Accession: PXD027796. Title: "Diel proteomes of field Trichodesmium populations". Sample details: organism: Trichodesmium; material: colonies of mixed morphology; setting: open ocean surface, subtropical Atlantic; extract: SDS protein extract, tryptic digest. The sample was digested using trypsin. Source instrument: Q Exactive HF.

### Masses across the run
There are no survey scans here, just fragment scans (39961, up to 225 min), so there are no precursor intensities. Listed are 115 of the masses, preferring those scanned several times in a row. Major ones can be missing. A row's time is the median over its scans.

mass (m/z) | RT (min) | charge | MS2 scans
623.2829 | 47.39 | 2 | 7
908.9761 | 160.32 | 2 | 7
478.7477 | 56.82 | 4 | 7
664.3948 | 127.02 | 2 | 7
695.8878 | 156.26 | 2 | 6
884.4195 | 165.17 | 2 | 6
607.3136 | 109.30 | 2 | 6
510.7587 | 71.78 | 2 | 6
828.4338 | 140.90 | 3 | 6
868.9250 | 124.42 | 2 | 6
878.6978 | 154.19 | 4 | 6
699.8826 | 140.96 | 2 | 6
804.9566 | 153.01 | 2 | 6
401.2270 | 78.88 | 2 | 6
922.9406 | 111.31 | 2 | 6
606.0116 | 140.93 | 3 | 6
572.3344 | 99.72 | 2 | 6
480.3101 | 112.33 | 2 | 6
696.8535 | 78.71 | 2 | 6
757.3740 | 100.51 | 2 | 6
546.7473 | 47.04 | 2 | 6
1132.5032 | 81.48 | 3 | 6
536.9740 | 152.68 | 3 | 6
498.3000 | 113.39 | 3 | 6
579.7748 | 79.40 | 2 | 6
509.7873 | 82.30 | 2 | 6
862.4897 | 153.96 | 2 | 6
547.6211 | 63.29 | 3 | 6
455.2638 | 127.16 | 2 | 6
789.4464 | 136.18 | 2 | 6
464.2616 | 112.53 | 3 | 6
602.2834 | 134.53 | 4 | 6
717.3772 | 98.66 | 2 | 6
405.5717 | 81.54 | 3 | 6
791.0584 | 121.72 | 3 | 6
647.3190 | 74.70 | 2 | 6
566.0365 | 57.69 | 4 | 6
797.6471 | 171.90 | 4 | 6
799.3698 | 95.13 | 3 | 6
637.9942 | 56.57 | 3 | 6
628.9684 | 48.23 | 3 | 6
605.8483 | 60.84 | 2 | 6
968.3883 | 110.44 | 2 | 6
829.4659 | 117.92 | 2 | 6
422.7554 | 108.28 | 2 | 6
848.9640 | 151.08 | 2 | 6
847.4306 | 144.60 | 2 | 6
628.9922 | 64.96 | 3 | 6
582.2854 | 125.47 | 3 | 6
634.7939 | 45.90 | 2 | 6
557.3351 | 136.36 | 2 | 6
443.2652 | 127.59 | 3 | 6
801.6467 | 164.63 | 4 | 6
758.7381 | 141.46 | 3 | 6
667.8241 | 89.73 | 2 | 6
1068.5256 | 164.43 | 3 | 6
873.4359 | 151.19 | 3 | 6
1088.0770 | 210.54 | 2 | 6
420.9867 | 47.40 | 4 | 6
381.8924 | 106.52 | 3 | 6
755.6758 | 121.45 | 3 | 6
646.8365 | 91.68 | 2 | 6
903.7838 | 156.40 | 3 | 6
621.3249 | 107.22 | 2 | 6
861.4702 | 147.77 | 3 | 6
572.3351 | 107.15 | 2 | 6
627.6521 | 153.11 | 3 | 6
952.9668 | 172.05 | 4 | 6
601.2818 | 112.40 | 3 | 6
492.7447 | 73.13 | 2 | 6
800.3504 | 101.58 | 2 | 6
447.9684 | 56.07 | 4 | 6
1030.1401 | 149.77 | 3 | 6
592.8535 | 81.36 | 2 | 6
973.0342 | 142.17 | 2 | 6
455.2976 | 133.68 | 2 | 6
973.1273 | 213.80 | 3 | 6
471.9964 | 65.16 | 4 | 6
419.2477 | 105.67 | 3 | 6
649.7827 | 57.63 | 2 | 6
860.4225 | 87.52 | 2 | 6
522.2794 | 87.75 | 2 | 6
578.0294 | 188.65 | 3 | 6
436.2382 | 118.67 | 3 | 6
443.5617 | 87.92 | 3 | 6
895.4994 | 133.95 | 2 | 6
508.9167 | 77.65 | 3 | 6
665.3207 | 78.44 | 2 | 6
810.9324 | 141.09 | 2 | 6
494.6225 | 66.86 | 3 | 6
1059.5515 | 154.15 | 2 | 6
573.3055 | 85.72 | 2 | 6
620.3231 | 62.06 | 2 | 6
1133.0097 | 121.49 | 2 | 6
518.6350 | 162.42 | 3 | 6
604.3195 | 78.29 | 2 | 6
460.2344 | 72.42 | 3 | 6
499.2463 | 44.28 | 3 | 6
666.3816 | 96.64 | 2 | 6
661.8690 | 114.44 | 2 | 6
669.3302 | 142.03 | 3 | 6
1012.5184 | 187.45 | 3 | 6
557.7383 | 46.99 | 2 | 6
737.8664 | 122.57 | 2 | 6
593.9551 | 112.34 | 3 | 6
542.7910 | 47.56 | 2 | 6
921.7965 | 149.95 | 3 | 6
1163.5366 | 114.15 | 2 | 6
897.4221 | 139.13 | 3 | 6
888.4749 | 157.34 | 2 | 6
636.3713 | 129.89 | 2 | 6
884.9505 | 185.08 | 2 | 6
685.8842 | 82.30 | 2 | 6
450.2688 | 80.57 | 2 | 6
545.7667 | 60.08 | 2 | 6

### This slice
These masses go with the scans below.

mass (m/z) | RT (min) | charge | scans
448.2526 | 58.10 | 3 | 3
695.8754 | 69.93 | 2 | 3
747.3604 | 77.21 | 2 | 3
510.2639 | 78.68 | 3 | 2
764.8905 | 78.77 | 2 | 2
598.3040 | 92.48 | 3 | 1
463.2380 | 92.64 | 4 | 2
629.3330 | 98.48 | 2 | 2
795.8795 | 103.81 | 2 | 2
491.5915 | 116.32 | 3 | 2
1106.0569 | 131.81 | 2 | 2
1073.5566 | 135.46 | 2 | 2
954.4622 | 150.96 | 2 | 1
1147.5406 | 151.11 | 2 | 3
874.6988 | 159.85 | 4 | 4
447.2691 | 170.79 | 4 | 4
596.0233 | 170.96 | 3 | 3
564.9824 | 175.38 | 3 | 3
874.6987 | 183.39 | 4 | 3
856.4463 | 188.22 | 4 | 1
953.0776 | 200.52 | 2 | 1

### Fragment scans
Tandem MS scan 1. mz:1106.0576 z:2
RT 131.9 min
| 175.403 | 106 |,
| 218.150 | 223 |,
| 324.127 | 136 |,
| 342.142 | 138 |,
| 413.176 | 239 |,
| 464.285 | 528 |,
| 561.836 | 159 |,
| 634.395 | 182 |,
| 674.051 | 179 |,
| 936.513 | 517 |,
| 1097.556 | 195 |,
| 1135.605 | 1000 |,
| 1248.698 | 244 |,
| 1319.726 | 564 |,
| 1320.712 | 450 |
Fragment ions:
y2 +AK 218.15
y4 +FV 464.29
y6 +GI 634.40
y10 936.51
y12 +AQ 1135.61
y13 +L 1248.70
y14 +A 1319.73
b5-H2O 342.14
b6-H2O 413.18
precursor-NH3(2+) 1097.56
Proposed sequence: SGGSAANSM(ox)IALAQSGGTGIFVAK, probability 0.90

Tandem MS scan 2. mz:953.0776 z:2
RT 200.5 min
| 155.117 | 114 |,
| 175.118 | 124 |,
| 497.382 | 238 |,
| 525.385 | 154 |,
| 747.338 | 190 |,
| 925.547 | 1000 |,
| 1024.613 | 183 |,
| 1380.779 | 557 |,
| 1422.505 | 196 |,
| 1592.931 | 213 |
Fragment ions:
y1 +R 175.12
y8 925.55
y9 +V 1024.61
y12 +QDL 1380.78
y14 +LV 1592.93
Proposed sequence: KIALVQDLVPVLE(me)QVAR, probability 0.35

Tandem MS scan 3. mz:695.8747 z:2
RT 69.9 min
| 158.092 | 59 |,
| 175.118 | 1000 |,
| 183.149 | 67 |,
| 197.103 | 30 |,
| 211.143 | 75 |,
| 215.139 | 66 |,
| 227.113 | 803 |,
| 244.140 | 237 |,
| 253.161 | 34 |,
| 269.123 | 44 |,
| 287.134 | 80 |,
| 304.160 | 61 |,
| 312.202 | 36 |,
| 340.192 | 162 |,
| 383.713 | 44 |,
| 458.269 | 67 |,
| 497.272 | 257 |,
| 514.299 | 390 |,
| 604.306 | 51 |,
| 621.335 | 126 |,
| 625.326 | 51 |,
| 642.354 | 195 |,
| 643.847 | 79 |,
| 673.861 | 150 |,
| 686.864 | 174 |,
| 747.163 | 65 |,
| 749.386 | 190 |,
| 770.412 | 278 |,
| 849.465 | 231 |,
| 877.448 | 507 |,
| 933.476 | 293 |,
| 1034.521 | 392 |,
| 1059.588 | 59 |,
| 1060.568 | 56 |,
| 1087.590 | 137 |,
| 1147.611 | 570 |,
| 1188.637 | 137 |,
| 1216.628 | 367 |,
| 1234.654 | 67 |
Fragment ions: none made
Proposed sequence: no reliable match

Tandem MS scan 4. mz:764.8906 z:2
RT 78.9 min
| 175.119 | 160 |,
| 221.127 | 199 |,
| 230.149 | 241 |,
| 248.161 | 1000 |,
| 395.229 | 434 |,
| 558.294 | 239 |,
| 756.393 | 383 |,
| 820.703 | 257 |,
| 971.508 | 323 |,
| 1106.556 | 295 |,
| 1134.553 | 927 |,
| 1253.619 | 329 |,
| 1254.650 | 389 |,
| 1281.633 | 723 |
Fragment ions:
y2 +TK 248.16
y3 +F 395.23
y4 +Y 558.29
b6 756.39
b8 +NT 971.51
b9 +Y 1134.55
b10 +F 1281.63
y2-H2O 230.15
a9 1106.56
Proposed sequence: TQRELQNTYFTK, probability 0.90

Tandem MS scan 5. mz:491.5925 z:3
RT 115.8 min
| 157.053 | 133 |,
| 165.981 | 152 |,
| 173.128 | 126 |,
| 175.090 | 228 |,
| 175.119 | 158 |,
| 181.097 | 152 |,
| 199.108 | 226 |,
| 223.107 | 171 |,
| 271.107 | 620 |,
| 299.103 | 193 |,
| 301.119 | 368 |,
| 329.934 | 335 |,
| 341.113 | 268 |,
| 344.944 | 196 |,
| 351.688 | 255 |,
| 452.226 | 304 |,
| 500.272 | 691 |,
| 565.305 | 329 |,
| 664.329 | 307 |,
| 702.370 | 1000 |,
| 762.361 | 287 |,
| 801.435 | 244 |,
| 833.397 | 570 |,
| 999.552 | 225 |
Fragment ions:
y1 +R 175.12
y3 +NY 452.23
y4 +L 565.31
y5 +H 702.37
y5(2+) 351.69
y6 +V 801.44
y8(2+) +PT 500.27
int. PT-H2O 181.10
int. PT 199.11
Proposed sequence: NPYVPTVHLNYR, probability 0.98

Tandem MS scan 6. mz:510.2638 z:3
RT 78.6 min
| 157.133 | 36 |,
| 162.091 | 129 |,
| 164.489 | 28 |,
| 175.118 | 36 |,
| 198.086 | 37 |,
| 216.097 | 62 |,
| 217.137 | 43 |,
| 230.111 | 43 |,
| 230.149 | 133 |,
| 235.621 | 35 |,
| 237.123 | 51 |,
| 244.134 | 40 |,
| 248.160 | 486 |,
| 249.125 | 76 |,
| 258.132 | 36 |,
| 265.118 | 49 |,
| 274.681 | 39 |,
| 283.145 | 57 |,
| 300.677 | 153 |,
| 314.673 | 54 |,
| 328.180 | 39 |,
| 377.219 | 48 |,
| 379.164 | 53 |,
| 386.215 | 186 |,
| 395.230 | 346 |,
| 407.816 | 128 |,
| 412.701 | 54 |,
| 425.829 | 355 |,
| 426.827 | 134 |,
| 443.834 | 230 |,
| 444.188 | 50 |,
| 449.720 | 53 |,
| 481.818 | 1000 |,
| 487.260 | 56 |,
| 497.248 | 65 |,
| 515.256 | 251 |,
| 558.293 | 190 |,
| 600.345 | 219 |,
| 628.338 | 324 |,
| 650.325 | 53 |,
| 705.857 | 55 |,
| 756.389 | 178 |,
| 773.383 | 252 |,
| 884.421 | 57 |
The same neutral mass as scan 4, in a different charge state and at about the same time. Shared peaks include scan 4's b6, y2, y3 and y4.
Fragment ions:
y2 +TK 248.16
y3 +F 395.23
y4 +Y 558.29
y6 +NT 773.38
b2 +TQ 230.11
b3 +R 386.22
b4 +E 515.26
b4(2+) 258.13
b5 +L 628.34
b5(2+) 314.67
b6 +Q 756.39
y2-H2O 230.15
y3-H2O 377.22
y7-NH3 884.42
y11-NH3(2+) 705.86
b4-H2O 497.25
b4-H2O(2+) 249.13
a4 487.26
a5 600.35
int. NT-H2O 198.09
int. NT 216.10
int. TY-CO 237.12
int. TY 265.12
Proposed sequence: TQRELQNTYFTK, probability 0.99

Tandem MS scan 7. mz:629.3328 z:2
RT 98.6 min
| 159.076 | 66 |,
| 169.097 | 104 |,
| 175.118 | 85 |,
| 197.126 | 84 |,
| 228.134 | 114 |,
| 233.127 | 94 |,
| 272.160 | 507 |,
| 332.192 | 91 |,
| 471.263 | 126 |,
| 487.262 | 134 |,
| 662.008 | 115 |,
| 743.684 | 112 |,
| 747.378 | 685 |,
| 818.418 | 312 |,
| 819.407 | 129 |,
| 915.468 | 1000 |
Fragment ions:
y1 +R 175.12
y4 +AQP 471.26
y6 +FE 747.38
y7 +A 818.42
y8 +P 915.47
b2 +TG 159.08
b3 +L 272.16
int. AP 169.10
Proposed sequence: TGLAPAFEAQPR, probability 0.99

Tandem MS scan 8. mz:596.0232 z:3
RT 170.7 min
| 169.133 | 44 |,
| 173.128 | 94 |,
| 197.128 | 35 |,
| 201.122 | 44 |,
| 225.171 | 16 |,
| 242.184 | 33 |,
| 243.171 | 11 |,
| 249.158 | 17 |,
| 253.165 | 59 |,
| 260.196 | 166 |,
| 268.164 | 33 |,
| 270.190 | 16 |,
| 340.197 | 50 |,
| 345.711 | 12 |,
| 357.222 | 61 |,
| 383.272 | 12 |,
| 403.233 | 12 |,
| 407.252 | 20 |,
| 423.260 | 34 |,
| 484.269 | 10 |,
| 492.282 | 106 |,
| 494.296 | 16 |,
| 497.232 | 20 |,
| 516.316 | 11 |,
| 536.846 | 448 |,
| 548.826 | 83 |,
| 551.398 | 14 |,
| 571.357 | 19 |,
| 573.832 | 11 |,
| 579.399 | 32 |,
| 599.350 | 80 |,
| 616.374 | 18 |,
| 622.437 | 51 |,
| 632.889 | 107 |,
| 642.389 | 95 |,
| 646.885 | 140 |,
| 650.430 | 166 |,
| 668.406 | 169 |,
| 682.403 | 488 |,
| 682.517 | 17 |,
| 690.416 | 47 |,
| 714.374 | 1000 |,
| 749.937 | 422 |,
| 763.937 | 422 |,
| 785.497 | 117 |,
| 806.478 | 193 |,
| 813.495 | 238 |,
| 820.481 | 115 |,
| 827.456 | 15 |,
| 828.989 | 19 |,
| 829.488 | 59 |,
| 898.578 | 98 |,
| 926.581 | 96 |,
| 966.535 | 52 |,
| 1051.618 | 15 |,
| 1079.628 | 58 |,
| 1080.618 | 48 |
Fragment ions:
y2 +LK 260.20
y3 +Y 423.26
y4 +A 494.30
y6 +PV 690.42
y6(2+) 345.71
y9(2+) +LRI 536.85
b2 +SL 201.12
b3 +R 357.22
b5 +LE 599.35
b6 +D 714.37
b7 +L 827.46
b8(2+) +R 492.28
b9(2+) +I 548.83
b11(2+) +PV 646.89
b12(2+) +A 682.40
b13(2+) +Y 763.94
b14(2+) +L 820.48
y2-H2O 242.18
y2-NH3 243.17
b3-NH3 340.20
b8-NH3 966.54
a2 173.13
a5 571.36
int. PV-CO 169.13
int. PV 197.13
int. PVA 268.16
int. LR 270.19
int. LRL 383.27
Proposed sequence: SLRLEDLRIPVAYLK, probability 0.99

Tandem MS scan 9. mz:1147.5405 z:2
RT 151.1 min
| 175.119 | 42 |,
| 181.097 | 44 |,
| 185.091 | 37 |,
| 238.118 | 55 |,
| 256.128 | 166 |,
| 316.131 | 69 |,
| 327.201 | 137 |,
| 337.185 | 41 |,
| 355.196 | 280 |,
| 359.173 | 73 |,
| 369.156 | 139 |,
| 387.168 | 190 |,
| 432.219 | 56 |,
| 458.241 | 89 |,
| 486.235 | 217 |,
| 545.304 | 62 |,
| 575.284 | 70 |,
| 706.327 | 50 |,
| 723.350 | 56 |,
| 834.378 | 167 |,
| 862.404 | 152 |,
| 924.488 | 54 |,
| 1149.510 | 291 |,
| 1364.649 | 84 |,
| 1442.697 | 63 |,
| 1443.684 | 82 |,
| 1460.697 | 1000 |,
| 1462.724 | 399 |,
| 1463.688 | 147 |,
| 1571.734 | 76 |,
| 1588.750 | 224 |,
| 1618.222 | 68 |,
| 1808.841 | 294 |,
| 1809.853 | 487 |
Fragment ions:
y1 +R 175.12
y3 +QE 432.22
y4 +L 545.30
y7 +MGE 862.40
y10 +GTE 1149.51
y13 +PTL 1460.70
y14 +Q 1588.75
y16 +GY 1808.84
b3 +MPS 316.13
b4 +A 387.17
b5 +V 486.24
b8 +GYQ 834.38
y13-H2O 1442.70
y13-NH3 1443.68
y14-NH3 1571.73
b4-H2O 369.16
a4 359.17
a5 458.24
int. PS 185.09
int. PSA-H2O 238.12
int. PSA 256.13
int. PSAV 355.20
int. PSAVGY 575.28
y16+i 1809.85
Proposed sequence: MPSAVGYQPTLGTEMGELQER, probability 0.99

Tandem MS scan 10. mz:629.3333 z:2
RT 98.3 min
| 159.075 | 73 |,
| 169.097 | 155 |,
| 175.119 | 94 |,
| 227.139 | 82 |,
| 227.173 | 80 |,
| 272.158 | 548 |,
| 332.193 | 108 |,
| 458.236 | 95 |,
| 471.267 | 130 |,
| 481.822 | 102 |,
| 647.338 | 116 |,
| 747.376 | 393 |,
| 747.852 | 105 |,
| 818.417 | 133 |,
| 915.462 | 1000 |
The same precursor as scan 7 and at about the same time. Recurring here: that scan's b2, b3, y1, y4, y6, y7 and y8.
Fragment ions:
y1 +R 175.12
y4 +AQP 471.27
y6 +FE 747.38
y7 +A 818.42
y8 +P 915.46
y8(2+) 458.24
b2 +TG 159.08
b3 +L 272.16
int. AP 169.10
Proposed sequence: TGLAPAFEAQPR, probability 0.99

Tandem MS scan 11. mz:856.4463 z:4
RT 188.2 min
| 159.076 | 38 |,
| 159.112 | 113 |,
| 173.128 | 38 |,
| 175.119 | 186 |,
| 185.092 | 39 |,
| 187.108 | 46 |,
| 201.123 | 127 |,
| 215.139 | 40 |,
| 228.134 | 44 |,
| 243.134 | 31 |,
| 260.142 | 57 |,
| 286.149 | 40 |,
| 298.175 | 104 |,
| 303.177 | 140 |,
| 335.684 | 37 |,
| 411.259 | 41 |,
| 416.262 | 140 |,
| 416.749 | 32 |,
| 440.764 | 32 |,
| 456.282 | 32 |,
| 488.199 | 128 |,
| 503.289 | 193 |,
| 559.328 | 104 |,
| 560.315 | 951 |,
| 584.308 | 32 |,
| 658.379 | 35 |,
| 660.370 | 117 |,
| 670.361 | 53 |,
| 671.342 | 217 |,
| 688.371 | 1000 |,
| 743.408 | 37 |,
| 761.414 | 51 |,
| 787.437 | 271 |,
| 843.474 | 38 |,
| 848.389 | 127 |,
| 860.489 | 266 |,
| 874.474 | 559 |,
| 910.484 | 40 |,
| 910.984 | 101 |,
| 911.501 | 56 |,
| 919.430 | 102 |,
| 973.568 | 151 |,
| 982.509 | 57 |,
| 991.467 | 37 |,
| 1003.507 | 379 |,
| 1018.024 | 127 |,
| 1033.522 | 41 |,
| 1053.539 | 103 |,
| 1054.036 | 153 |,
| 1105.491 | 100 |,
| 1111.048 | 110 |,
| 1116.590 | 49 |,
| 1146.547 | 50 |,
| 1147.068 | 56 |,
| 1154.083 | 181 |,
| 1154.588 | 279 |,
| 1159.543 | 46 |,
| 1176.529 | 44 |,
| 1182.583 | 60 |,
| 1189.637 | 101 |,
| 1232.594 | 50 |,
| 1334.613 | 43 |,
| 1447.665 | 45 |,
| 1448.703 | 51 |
Fragment ions:
y1 +R 175.12
y2 +Q 303.18
y3 +I 416.26
y4 +S 503.29
y5 +G 560.32
y6 +Q 688.37
y7 +V 787.44
y8 +S 874.47
y9 +E 1003.51
y10 +L 1116.59
y18(2+) 982.51
y19(2+) +A 1018.02
y20(2+) +A 1053.54
y21(2+) +D 1111.05
y22(2+) +A 1146.55
b2 +MK 260.14
b5 +SVI 559.33
b6 +T 660.37
b7 +T 761.41
b8 +V 860.49
b9 +I 973.57
b18(2+) 910.48
b23(2+) 1154.08
y2-NH3 286.15
y6-H2O 670.36
y6-NH3 671.34
y6-H2O(2+) 335.68
b7-H2O 743.41
b8-NH3 843.47
int. SA 159.08
int. SV-CO 159.11
int. TV-CO 173.13
int. PS 185.09
int. SV 187.11
int. TV 201.12
int. IT 215.14
int. VQ 228.13
int. LE 243.13
int. PSTSD 488.20
y20(2+)+i 1054.04
b23(2+)+i 1154.59
Proposed sequence: MKSVITTVISAADAAGRFPSTSDLESVQGSIQR, probability 0.99

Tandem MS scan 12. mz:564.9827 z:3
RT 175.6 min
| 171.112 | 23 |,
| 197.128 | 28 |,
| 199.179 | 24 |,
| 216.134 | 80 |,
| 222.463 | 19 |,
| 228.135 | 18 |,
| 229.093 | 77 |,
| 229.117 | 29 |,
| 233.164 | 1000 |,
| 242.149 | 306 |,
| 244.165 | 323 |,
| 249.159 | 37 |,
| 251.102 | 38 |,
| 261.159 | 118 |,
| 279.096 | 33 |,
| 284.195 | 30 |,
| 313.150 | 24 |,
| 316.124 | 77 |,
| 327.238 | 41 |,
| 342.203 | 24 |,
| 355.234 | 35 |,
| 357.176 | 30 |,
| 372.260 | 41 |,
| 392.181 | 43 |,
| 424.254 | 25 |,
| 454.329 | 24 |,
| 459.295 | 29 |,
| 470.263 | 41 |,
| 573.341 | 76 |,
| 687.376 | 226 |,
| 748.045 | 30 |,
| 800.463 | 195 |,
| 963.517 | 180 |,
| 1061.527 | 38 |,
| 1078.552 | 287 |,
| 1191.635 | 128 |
Fragment ions:
y2 +PK 244.17
y3 +K 372.26
y4 +S 459.30
y5 +N 573.34
y6 +N 687.38
y7 +L 800.46
y8 +Y 963.52
y9 +D 1078.55
y10 +L 1191.64
b2 +FI 261.16
y3-NH3 355.23
y9-NH3 1061.53
a2 233.16
int. GL 171.11
int. SK 216.13
int. LN 228.14
int. NN 229.09
int. LD 229.12
int. IAG 242.15
int. DY-CO 251.10
int. DY 279.10
int. GLL 284.20
int. NNS 316.12
int. LLD 342.20
int. LDY 392.18
Proposed sequence: FIAGLLDYLNNSKPK, probability 0.99

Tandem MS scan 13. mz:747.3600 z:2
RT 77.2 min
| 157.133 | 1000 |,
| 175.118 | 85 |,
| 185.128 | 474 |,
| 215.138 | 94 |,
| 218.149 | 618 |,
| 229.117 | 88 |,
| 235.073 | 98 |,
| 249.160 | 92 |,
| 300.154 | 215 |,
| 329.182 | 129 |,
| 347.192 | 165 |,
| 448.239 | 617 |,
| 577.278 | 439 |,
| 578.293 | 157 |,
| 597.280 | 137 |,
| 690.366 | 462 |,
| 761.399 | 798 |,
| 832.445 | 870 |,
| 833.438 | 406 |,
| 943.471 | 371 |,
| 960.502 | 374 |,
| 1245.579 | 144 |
Fragment ions:
y2 +AK 218.15
y3 +E 347.19
y7 761.40
y8 +A 832.45
y9 +Q 960.50
b2 +AL 185.13
b3 +D 300.15
y3-H2O 329.18
y9-NH3 943.47
a2 157.13
int. LD 229.12
int. SM(ox) 235.07
Proposed sequence: ALDSM(ox)QASLE(me)AEAK, probability 0.55; else AIDSM(ox)QASLE(me)AEAK, probability 0.30

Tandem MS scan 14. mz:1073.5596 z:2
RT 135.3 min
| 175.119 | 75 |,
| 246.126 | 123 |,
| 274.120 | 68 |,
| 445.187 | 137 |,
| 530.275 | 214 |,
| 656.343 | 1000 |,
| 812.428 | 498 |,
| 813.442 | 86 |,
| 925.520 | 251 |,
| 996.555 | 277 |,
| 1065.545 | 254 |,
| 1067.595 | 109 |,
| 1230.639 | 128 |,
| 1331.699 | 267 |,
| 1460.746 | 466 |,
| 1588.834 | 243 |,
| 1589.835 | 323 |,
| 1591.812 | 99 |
Fragment ions:
y1 +R 175.12
y7 656.34
y9 +GV 812.43
y10 +L 925.52
y11 +A 996.56
y12 +A 1067.60
y13 +Y 1230.64
y14 +T 1331.70
y15 +E 1460.75
y16 +K 1588.83
b2 +C(cam)L 274.12
b4 +NG 445.19
a2 246.13
y16+i 1589.84
Proposed sequence: C(cam)LNGLKETYAALGVPAGNAAR, probability 0.99

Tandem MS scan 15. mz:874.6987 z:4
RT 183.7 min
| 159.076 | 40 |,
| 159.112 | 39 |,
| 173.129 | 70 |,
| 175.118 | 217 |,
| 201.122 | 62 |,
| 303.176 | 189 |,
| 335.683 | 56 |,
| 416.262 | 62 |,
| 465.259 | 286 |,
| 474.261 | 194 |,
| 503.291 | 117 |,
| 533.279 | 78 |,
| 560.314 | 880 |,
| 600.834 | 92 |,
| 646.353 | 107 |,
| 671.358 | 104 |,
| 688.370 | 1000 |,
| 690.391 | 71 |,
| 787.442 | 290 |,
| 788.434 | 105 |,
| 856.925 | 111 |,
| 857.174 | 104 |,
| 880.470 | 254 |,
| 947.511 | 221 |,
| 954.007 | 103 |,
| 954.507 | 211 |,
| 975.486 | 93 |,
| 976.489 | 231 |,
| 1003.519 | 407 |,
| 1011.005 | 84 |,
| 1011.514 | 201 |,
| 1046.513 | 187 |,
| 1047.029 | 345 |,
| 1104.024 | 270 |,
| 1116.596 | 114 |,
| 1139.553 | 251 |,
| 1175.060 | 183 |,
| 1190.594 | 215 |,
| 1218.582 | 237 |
Fragment ions:
y1 +R 175.12
y2 +Q 303.18
y3 +I 416.26
y4 +S 503.29
y5 +G 560.31
y6 +Q 688.37
y7 +V 787.44
y9 +ES 1003.52
y10 +L 1116.60
y18(2+) 1011.01
y19(2+) +A 1046.51
y21(2+) +DA 1139.55
y22(2+) +A 1175.06
b23(2+) 1190.59
y6-H2O(2+) 335.68
b12-H2O(2+) 600.83
int. SA 159.08
int. TV-CO 173.13
int. TV 201.12
y18(2+)+i 1011.51
Proposed sequence: M(ox)KSVITTVISAADAAGRFPSTSD(cam)LESVQGSIQR, probability 0.35

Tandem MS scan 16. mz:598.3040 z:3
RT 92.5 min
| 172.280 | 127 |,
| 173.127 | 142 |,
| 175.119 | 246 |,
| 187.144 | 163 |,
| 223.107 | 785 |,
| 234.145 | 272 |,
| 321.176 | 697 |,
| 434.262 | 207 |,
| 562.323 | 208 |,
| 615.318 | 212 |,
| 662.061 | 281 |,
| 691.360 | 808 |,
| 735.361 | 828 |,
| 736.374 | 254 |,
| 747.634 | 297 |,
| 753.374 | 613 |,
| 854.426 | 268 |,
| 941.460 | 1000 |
Fragment ions:
y2 +SK 234.15
y3 +S 321.18
y4 +L 434.26
y5 +Q 562.32
y6 +E 691.36
y7 +Y 854.43
y8 +S 941.46
b7 753.37
b7-H2O 735.36
Proposed sequence: KSATTYTVSYEQLSSK, probability 0.99

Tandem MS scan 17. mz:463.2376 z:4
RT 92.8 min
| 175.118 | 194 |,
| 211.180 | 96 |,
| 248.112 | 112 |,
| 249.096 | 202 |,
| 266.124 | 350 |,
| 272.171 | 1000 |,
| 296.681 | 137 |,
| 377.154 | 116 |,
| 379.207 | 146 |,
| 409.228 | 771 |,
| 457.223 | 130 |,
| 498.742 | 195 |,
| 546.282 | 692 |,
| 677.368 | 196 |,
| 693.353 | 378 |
Fragment ions:
y1 +R 175.12
y2 +P 272.17
y3 +H 409.23
y4 +H 546.28
y5 +F 693.35
y7(2+) +GY 457.22
b3 +LQH 379.21
b6 +QLG 677.37
int. QH 266.12
Proposed sequence: LQHQLGLM(ox)GYFHHPR, probability 0.99

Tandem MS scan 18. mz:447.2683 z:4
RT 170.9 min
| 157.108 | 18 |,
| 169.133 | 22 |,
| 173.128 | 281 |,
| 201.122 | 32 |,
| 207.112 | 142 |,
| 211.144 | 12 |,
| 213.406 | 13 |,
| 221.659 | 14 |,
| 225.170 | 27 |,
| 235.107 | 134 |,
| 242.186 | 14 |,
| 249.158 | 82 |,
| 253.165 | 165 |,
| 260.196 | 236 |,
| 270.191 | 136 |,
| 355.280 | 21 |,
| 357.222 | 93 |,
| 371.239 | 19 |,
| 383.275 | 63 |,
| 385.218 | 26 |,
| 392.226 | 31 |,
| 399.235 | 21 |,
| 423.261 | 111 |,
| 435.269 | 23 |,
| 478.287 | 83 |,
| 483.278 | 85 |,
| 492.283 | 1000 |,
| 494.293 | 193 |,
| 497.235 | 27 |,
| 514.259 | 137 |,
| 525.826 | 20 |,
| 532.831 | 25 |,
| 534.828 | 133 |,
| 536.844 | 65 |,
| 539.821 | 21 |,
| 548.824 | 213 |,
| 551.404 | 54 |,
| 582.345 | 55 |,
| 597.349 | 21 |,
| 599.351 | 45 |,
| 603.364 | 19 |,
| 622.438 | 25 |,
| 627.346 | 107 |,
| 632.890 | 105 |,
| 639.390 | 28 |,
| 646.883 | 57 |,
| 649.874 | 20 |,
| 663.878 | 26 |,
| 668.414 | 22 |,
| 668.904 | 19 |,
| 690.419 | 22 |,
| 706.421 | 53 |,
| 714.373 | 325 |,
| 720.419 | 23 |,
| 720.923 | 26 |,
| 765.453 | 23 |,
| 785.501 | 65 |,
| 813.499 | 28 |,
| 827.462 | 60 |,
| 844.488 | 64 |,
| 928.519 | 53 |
The same neutral mass as scan 8, in a different charge state and at about the same time. Shared peaks include scan 8's b8(2+), b9(2+), b11(2+), y2, y3, y4, y6 and y9(2+).
Fragment ions:
y2 +LK 260.20
y3 +Y 423.26
y4 +A 494.29
y6 +PV 690.42
y9(2+) +LRI 536.84
b2 +SL 201.12
b3 +R 357.22
b5 +LE 599.35
b6 +D 714.37
b7 +L 827.46
b8(2+) +R 492.28
b9(2+) +I 548.82
b10(2+) +P 597.35
b11(2+) +V 646.88
y2-H2O 242.19
y11-H2O(2+) 649.87
y12-H2O(2+) 706.42
b8-H2O(2+) 483.28
b9-H2O(2+) 539.82
a2 173.13
int. AY-CO 207.11
int. IP 211.14
int. AY 235.11
int. LR 270.19
int. LRL 383.28
int. DLR 385.22
int. RLE 399.24
int. RLED 514.26
Proposed sequence: SLRLEDLRIPVAYLK, probability 0.99

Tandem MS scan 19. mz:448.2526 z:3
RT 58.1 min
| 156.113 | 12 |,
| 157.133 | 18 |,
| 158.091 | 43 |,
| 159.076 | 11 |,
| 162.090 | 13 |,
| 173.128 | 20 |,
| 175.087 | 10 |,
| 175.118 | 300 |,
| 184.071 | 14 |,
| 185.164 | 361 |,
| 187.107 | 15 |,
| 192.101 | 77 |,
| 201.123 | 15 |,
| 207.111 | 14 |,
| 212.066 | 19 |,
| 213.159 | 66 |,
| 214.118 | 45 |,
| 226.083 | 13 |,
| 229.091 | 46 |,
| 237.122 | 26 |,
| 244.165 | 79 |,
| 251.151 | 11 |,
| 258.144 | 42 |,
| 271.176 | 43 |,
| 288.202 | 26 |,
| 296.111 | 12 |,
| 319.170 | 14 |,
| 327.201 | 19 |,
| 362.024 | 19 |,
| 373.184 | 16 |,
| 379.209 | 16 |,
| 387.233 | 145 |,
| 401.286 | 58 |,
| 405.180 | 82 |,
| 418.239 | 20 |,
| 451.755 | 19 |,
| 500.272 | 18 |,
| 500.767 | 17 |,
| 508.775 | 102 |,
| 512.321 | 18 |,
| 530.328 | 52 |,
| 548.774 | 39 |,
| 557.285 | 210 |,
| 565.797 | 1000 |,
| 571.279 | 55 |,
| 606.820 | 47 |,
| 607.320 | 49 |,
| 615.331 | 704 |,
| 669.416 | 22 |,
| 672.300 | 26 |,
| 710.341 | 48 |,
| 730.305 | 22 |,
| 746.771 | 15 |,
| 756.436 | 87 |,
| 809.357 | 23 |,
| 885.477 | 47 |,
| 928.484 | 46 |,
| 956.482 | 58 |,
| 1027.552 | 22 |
Fragment ions:
y1 +R 175.12
y2 +I 288.20
y3 +I 401.29
y4 +E 530.33
y6(2+) +SR 387.23
y7(2+) +E 451.76
y8(2+) +N 508.78
y9(2+) +N 565.80
y10(2+) +V 615.33
b2 +IV 213.16
b3 +N 327.20
y1-NH3 158.09
y2-NH3 271.18
y4-H2O 512.32
y6-NH3 756.44
y7-NH3 885.48
y9-NH3(2+) 557.29
y10-NH3(2+) 606.82
a2 185.16
int. VN 214.12
int. NN 229.09
int. ESR 373.18
y10-NH3(2+)+i 607.32
Proposed sequence: IVNNESREIIR, probability 0.99

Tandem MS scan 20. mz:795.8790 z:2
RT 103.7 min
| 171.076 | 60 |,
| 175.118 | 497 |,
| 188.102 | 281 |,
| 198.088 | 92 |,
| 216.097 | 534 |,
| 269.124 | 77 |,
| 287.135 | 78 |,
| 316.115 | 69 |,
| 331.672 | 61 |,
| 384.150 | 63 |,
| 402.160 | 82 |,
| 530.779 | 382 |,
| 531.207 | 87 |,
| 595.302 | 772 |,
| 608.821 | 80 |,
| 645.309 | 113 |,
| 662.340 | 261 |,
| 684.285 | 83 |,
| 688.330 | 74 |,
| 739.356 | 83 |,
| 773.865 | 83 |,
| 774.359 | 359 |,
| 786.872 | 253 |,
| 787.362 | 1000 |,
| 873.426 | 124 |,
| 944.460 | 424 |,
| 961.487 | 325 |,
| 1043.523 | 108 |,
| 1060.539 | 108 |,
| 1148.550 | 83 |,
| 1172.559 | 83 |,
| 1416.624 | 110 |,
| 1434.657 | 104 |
Fragment ions:
y1 +R 175.12
y5 662.34
y8 +AVE 961.49
y9 +V 1060.54
y9(2+) 530.78
y10(2+) +E 595.30
y12(2+) +AD 688.33
b2 +NT 216.10
b3 +A 287.14
b4 +D 402.16
b5 +E 531.21
b13 1416.62
y5-NH3 645.31
y6-NH3 774.36
y7-NH3 873.43
y8-NH3 944.46
y9-NH3 1043.52
y10-NH3 1172.56
b2-H2O 198.09
b3-H2O 269.12
b4-H2O 384.15
b7-NH3 684.29
a2 188.10
precursor-H2O(2+) 786.87
precursor-NH3(2+) 787.36
int. ADE 316.12
Proposed sequence: NTADEVAVEAMRER, probability 0.99

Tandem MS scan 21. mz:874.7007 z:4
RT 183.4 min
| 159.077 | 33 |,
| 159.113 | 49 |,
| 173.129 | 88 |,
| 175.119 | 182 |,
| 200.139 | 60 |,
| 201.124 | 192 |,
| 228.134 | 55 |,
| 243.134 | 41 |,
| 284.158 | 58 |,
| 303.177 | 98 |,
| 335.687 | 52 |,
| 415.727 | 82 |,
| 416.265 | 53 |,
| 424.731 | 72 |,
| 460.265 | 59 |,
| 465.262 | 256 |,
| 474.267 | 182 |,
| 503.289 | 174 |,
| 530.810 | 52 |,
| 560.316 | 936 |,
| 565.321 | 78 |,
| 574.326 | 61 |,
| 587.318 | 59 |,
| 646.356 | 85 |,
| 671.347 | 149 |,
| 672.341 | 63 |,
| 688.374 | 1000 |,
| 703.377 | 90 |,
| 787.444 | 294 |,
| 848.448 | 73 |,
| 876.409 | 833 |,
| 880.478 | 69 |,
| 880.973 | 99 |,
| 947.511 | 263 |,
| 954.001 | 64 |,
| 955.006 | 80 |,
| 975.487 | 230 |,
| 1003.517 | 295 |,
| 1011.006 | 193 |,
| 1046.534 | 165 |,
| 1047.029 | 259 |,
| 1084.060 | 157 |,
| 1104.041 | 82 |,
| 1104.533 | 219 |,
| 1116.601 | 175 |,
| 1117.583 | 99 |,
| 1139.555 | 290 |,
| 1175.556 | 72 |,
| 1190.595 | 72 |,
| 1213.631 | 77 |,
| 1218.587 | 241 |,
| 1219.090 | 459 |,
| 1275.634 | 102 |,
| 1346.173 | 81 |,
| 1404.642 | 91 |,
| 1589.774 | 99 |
Fragment ions:
y1 +R 175.12
y2 +Q 303.18
y3 +I 416.27
y4 +S 503.29
y5 +G 560.32
y6 +Q 688.37
y7 +V 787.44
y9 +ES 1003.52
y10 +L 1116.60
y18(2+) 1011.01
y19(2+) +A 1046.53
y21(2+) +DA 1139.56
b11(2+) 574.33
b23(2+) 1190.60
y6-NH3 671.35
y6-H2O(2+) 335.69
b11-H2O(2+) 565.32
b26-H2O(2+) 1346.17
int. SA 159.08
int. TV-CO 173.13
int. VQ-CO 200.14
int. TV 201.12
int. VQ 228.13
int. LE 243.13
y19(2+)+i 1047.03
Proposed sequence: M(ox)KSVITTVISAADAAGRFPSTSD(cam)LESVQGSIQR, probability 0.35

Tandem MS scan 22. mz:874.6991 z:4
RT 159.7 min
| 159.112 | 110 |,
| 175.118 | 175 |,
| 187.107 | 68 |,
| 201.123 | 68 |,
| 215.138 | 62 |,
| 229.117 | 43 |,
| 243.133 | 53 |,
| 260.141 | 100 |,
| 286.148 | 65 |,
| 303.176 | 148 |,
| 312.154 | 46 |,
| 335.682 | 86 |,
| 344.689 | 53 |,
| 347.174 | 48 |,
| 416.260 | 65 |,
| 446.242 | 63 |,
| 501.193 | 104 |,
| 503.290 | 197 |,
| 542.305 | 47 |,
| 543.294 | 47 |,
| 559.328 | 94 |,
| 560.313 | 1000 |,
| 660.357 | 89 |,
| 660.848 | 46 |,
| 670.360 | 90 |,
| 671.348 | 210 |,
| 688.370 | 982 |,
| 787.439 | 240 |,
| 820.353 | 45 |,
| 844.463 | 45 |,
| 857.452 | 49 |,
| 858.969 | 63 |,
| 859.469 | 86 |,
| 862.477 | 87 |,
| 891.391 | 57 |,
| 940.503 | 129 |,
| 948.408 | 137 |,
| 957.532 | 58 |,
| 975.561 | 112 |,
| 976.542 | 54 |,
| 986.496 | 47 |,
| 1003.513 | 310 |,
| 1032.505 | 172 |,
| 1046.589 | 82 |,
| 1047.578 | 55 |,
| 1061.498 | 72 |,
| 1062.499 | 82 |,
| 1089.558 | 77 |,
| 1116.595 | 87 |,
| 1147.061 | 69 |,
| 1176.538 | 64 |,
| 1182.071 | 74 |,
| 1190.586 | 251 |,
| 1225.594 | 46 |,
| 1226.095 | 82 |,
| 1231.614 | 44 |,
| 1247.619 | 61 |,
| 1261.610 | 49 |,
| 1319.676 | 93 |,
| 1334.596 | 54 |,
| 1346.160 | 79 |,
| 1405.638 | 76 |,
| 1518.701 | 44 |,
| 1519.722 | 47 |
Fragment ions:
y1 +R 175.12
y2 +Q 303.18
y3 +I 416.26
y4 +S 503.29
y5 +G 560.31
y6 +Q 688.37
y6(2+) 344.69
y7 +V 787.44
y9 +ES 1003.51
y10 +L 1116.60
y11 +D 1231.61
y23(2+) 1182.07
y24(2+) +S 1225.59
b9 1046.59
b21(2+) 1089.56
b23(2+) +SD 1190.59
y2-NH3 286.15
y5-H2O 542.31
y6-H2O 670.36
y6-NH3 671.35
y6-H2O(2+) 335.68
y8-NH3 857.45
b26-H2O(2+) 1346.16
int. SV-CO 159.11
int. SV 187.11
int. TV 201.12
int. IT 215.14
int. DL 229.12
int. LE 243.13
y24(2+)+i 1226.10
Proposed sequence: (cam)-M(ox)KSVITTVISAADAAGRFPSTSDLESVQGSIQR, probability 0.25; else M(ox)K(cam)SVITTVISAADAAGRFPSTSDLESVQGSIQR, probability 0.10

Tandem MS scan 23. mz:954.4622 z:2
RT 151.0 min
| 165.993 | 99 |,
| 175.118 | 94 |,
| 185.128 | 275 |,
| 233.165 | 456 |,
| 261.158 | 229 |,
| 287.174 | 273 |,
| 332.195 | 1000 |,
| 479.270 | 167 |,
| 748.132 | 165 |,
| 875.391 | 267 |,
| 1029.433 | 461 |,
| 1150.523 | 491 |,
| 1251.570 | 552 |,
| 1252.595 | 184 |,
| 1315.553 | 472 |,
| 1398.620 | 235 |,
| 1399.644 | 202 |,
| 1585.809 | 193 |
Fragment ions:
y1 +R 175.12
y9 1029.43
y12 +TGQ 1315.55
b2 +IA 185.13
b3 +F 332.20
y11-CH4SO 1150.52
y12-CH4SO 1251.57
Proposed sequence: IAFLFTGQGSQYTNM(ox)GR at M+1, probability 0.90

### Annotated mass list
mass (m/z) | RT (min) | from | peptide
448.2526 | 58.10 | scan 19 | IVNNESREIIR
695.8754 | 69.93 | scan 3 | unassigned
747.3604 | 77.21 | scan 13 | ALDSM(ox)QASLE(me)AEAK (I or L uncertain)
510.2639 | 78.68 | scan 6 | TQRELQNTYFTK
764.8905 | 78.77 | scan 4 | TQRELQNTYFTK
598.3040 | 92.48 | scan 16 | KSATTYTVSYEQLSSK
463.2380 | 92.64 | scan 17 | LQHQLGLM(ox)GYFHHPR
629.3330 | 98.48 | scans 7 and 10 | TGLAPAFEAQPR
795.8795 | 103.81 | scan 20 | NTADEVAVEAMRER
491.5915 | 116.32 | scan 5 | NPYVPTVHLNYR
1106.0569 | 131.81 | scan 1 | SGGSAANSM(ox)IALAQSGGTGIFVAK
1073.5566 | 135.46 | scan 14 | C(cam)LNGLKETYAALGVPAGNAAR
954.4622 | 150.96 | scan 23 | IAFLFTGQGSQYTNM(ox)GR at M+1
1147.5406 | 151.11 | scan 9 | MPSAVGYQPTLGTEMGELQER
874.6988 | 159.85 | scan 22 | (cam)-M(ox)KSVITTVISAADAAGRFPSTSDLESVQGSIQR (only a guess)
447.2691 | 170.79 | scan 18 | SLRLEDLRIPVAYLK
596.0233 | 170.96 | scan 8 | SLRLEDLRIPVAYLK
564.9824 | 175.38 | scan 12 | FIAGLLDYLNNSKPK
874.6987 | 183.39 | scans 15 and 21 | M(ox)KSVITTVISAADAAGRFPSTSD(cam)LESVQGSIQR (only a guess)
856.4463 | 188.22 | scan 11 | MKSVITTVISAADAAGRFPSTSDLESVQGSIQR
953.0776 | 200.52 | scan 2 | KIALVQDLVPVLE(me)QVAR (only a guess)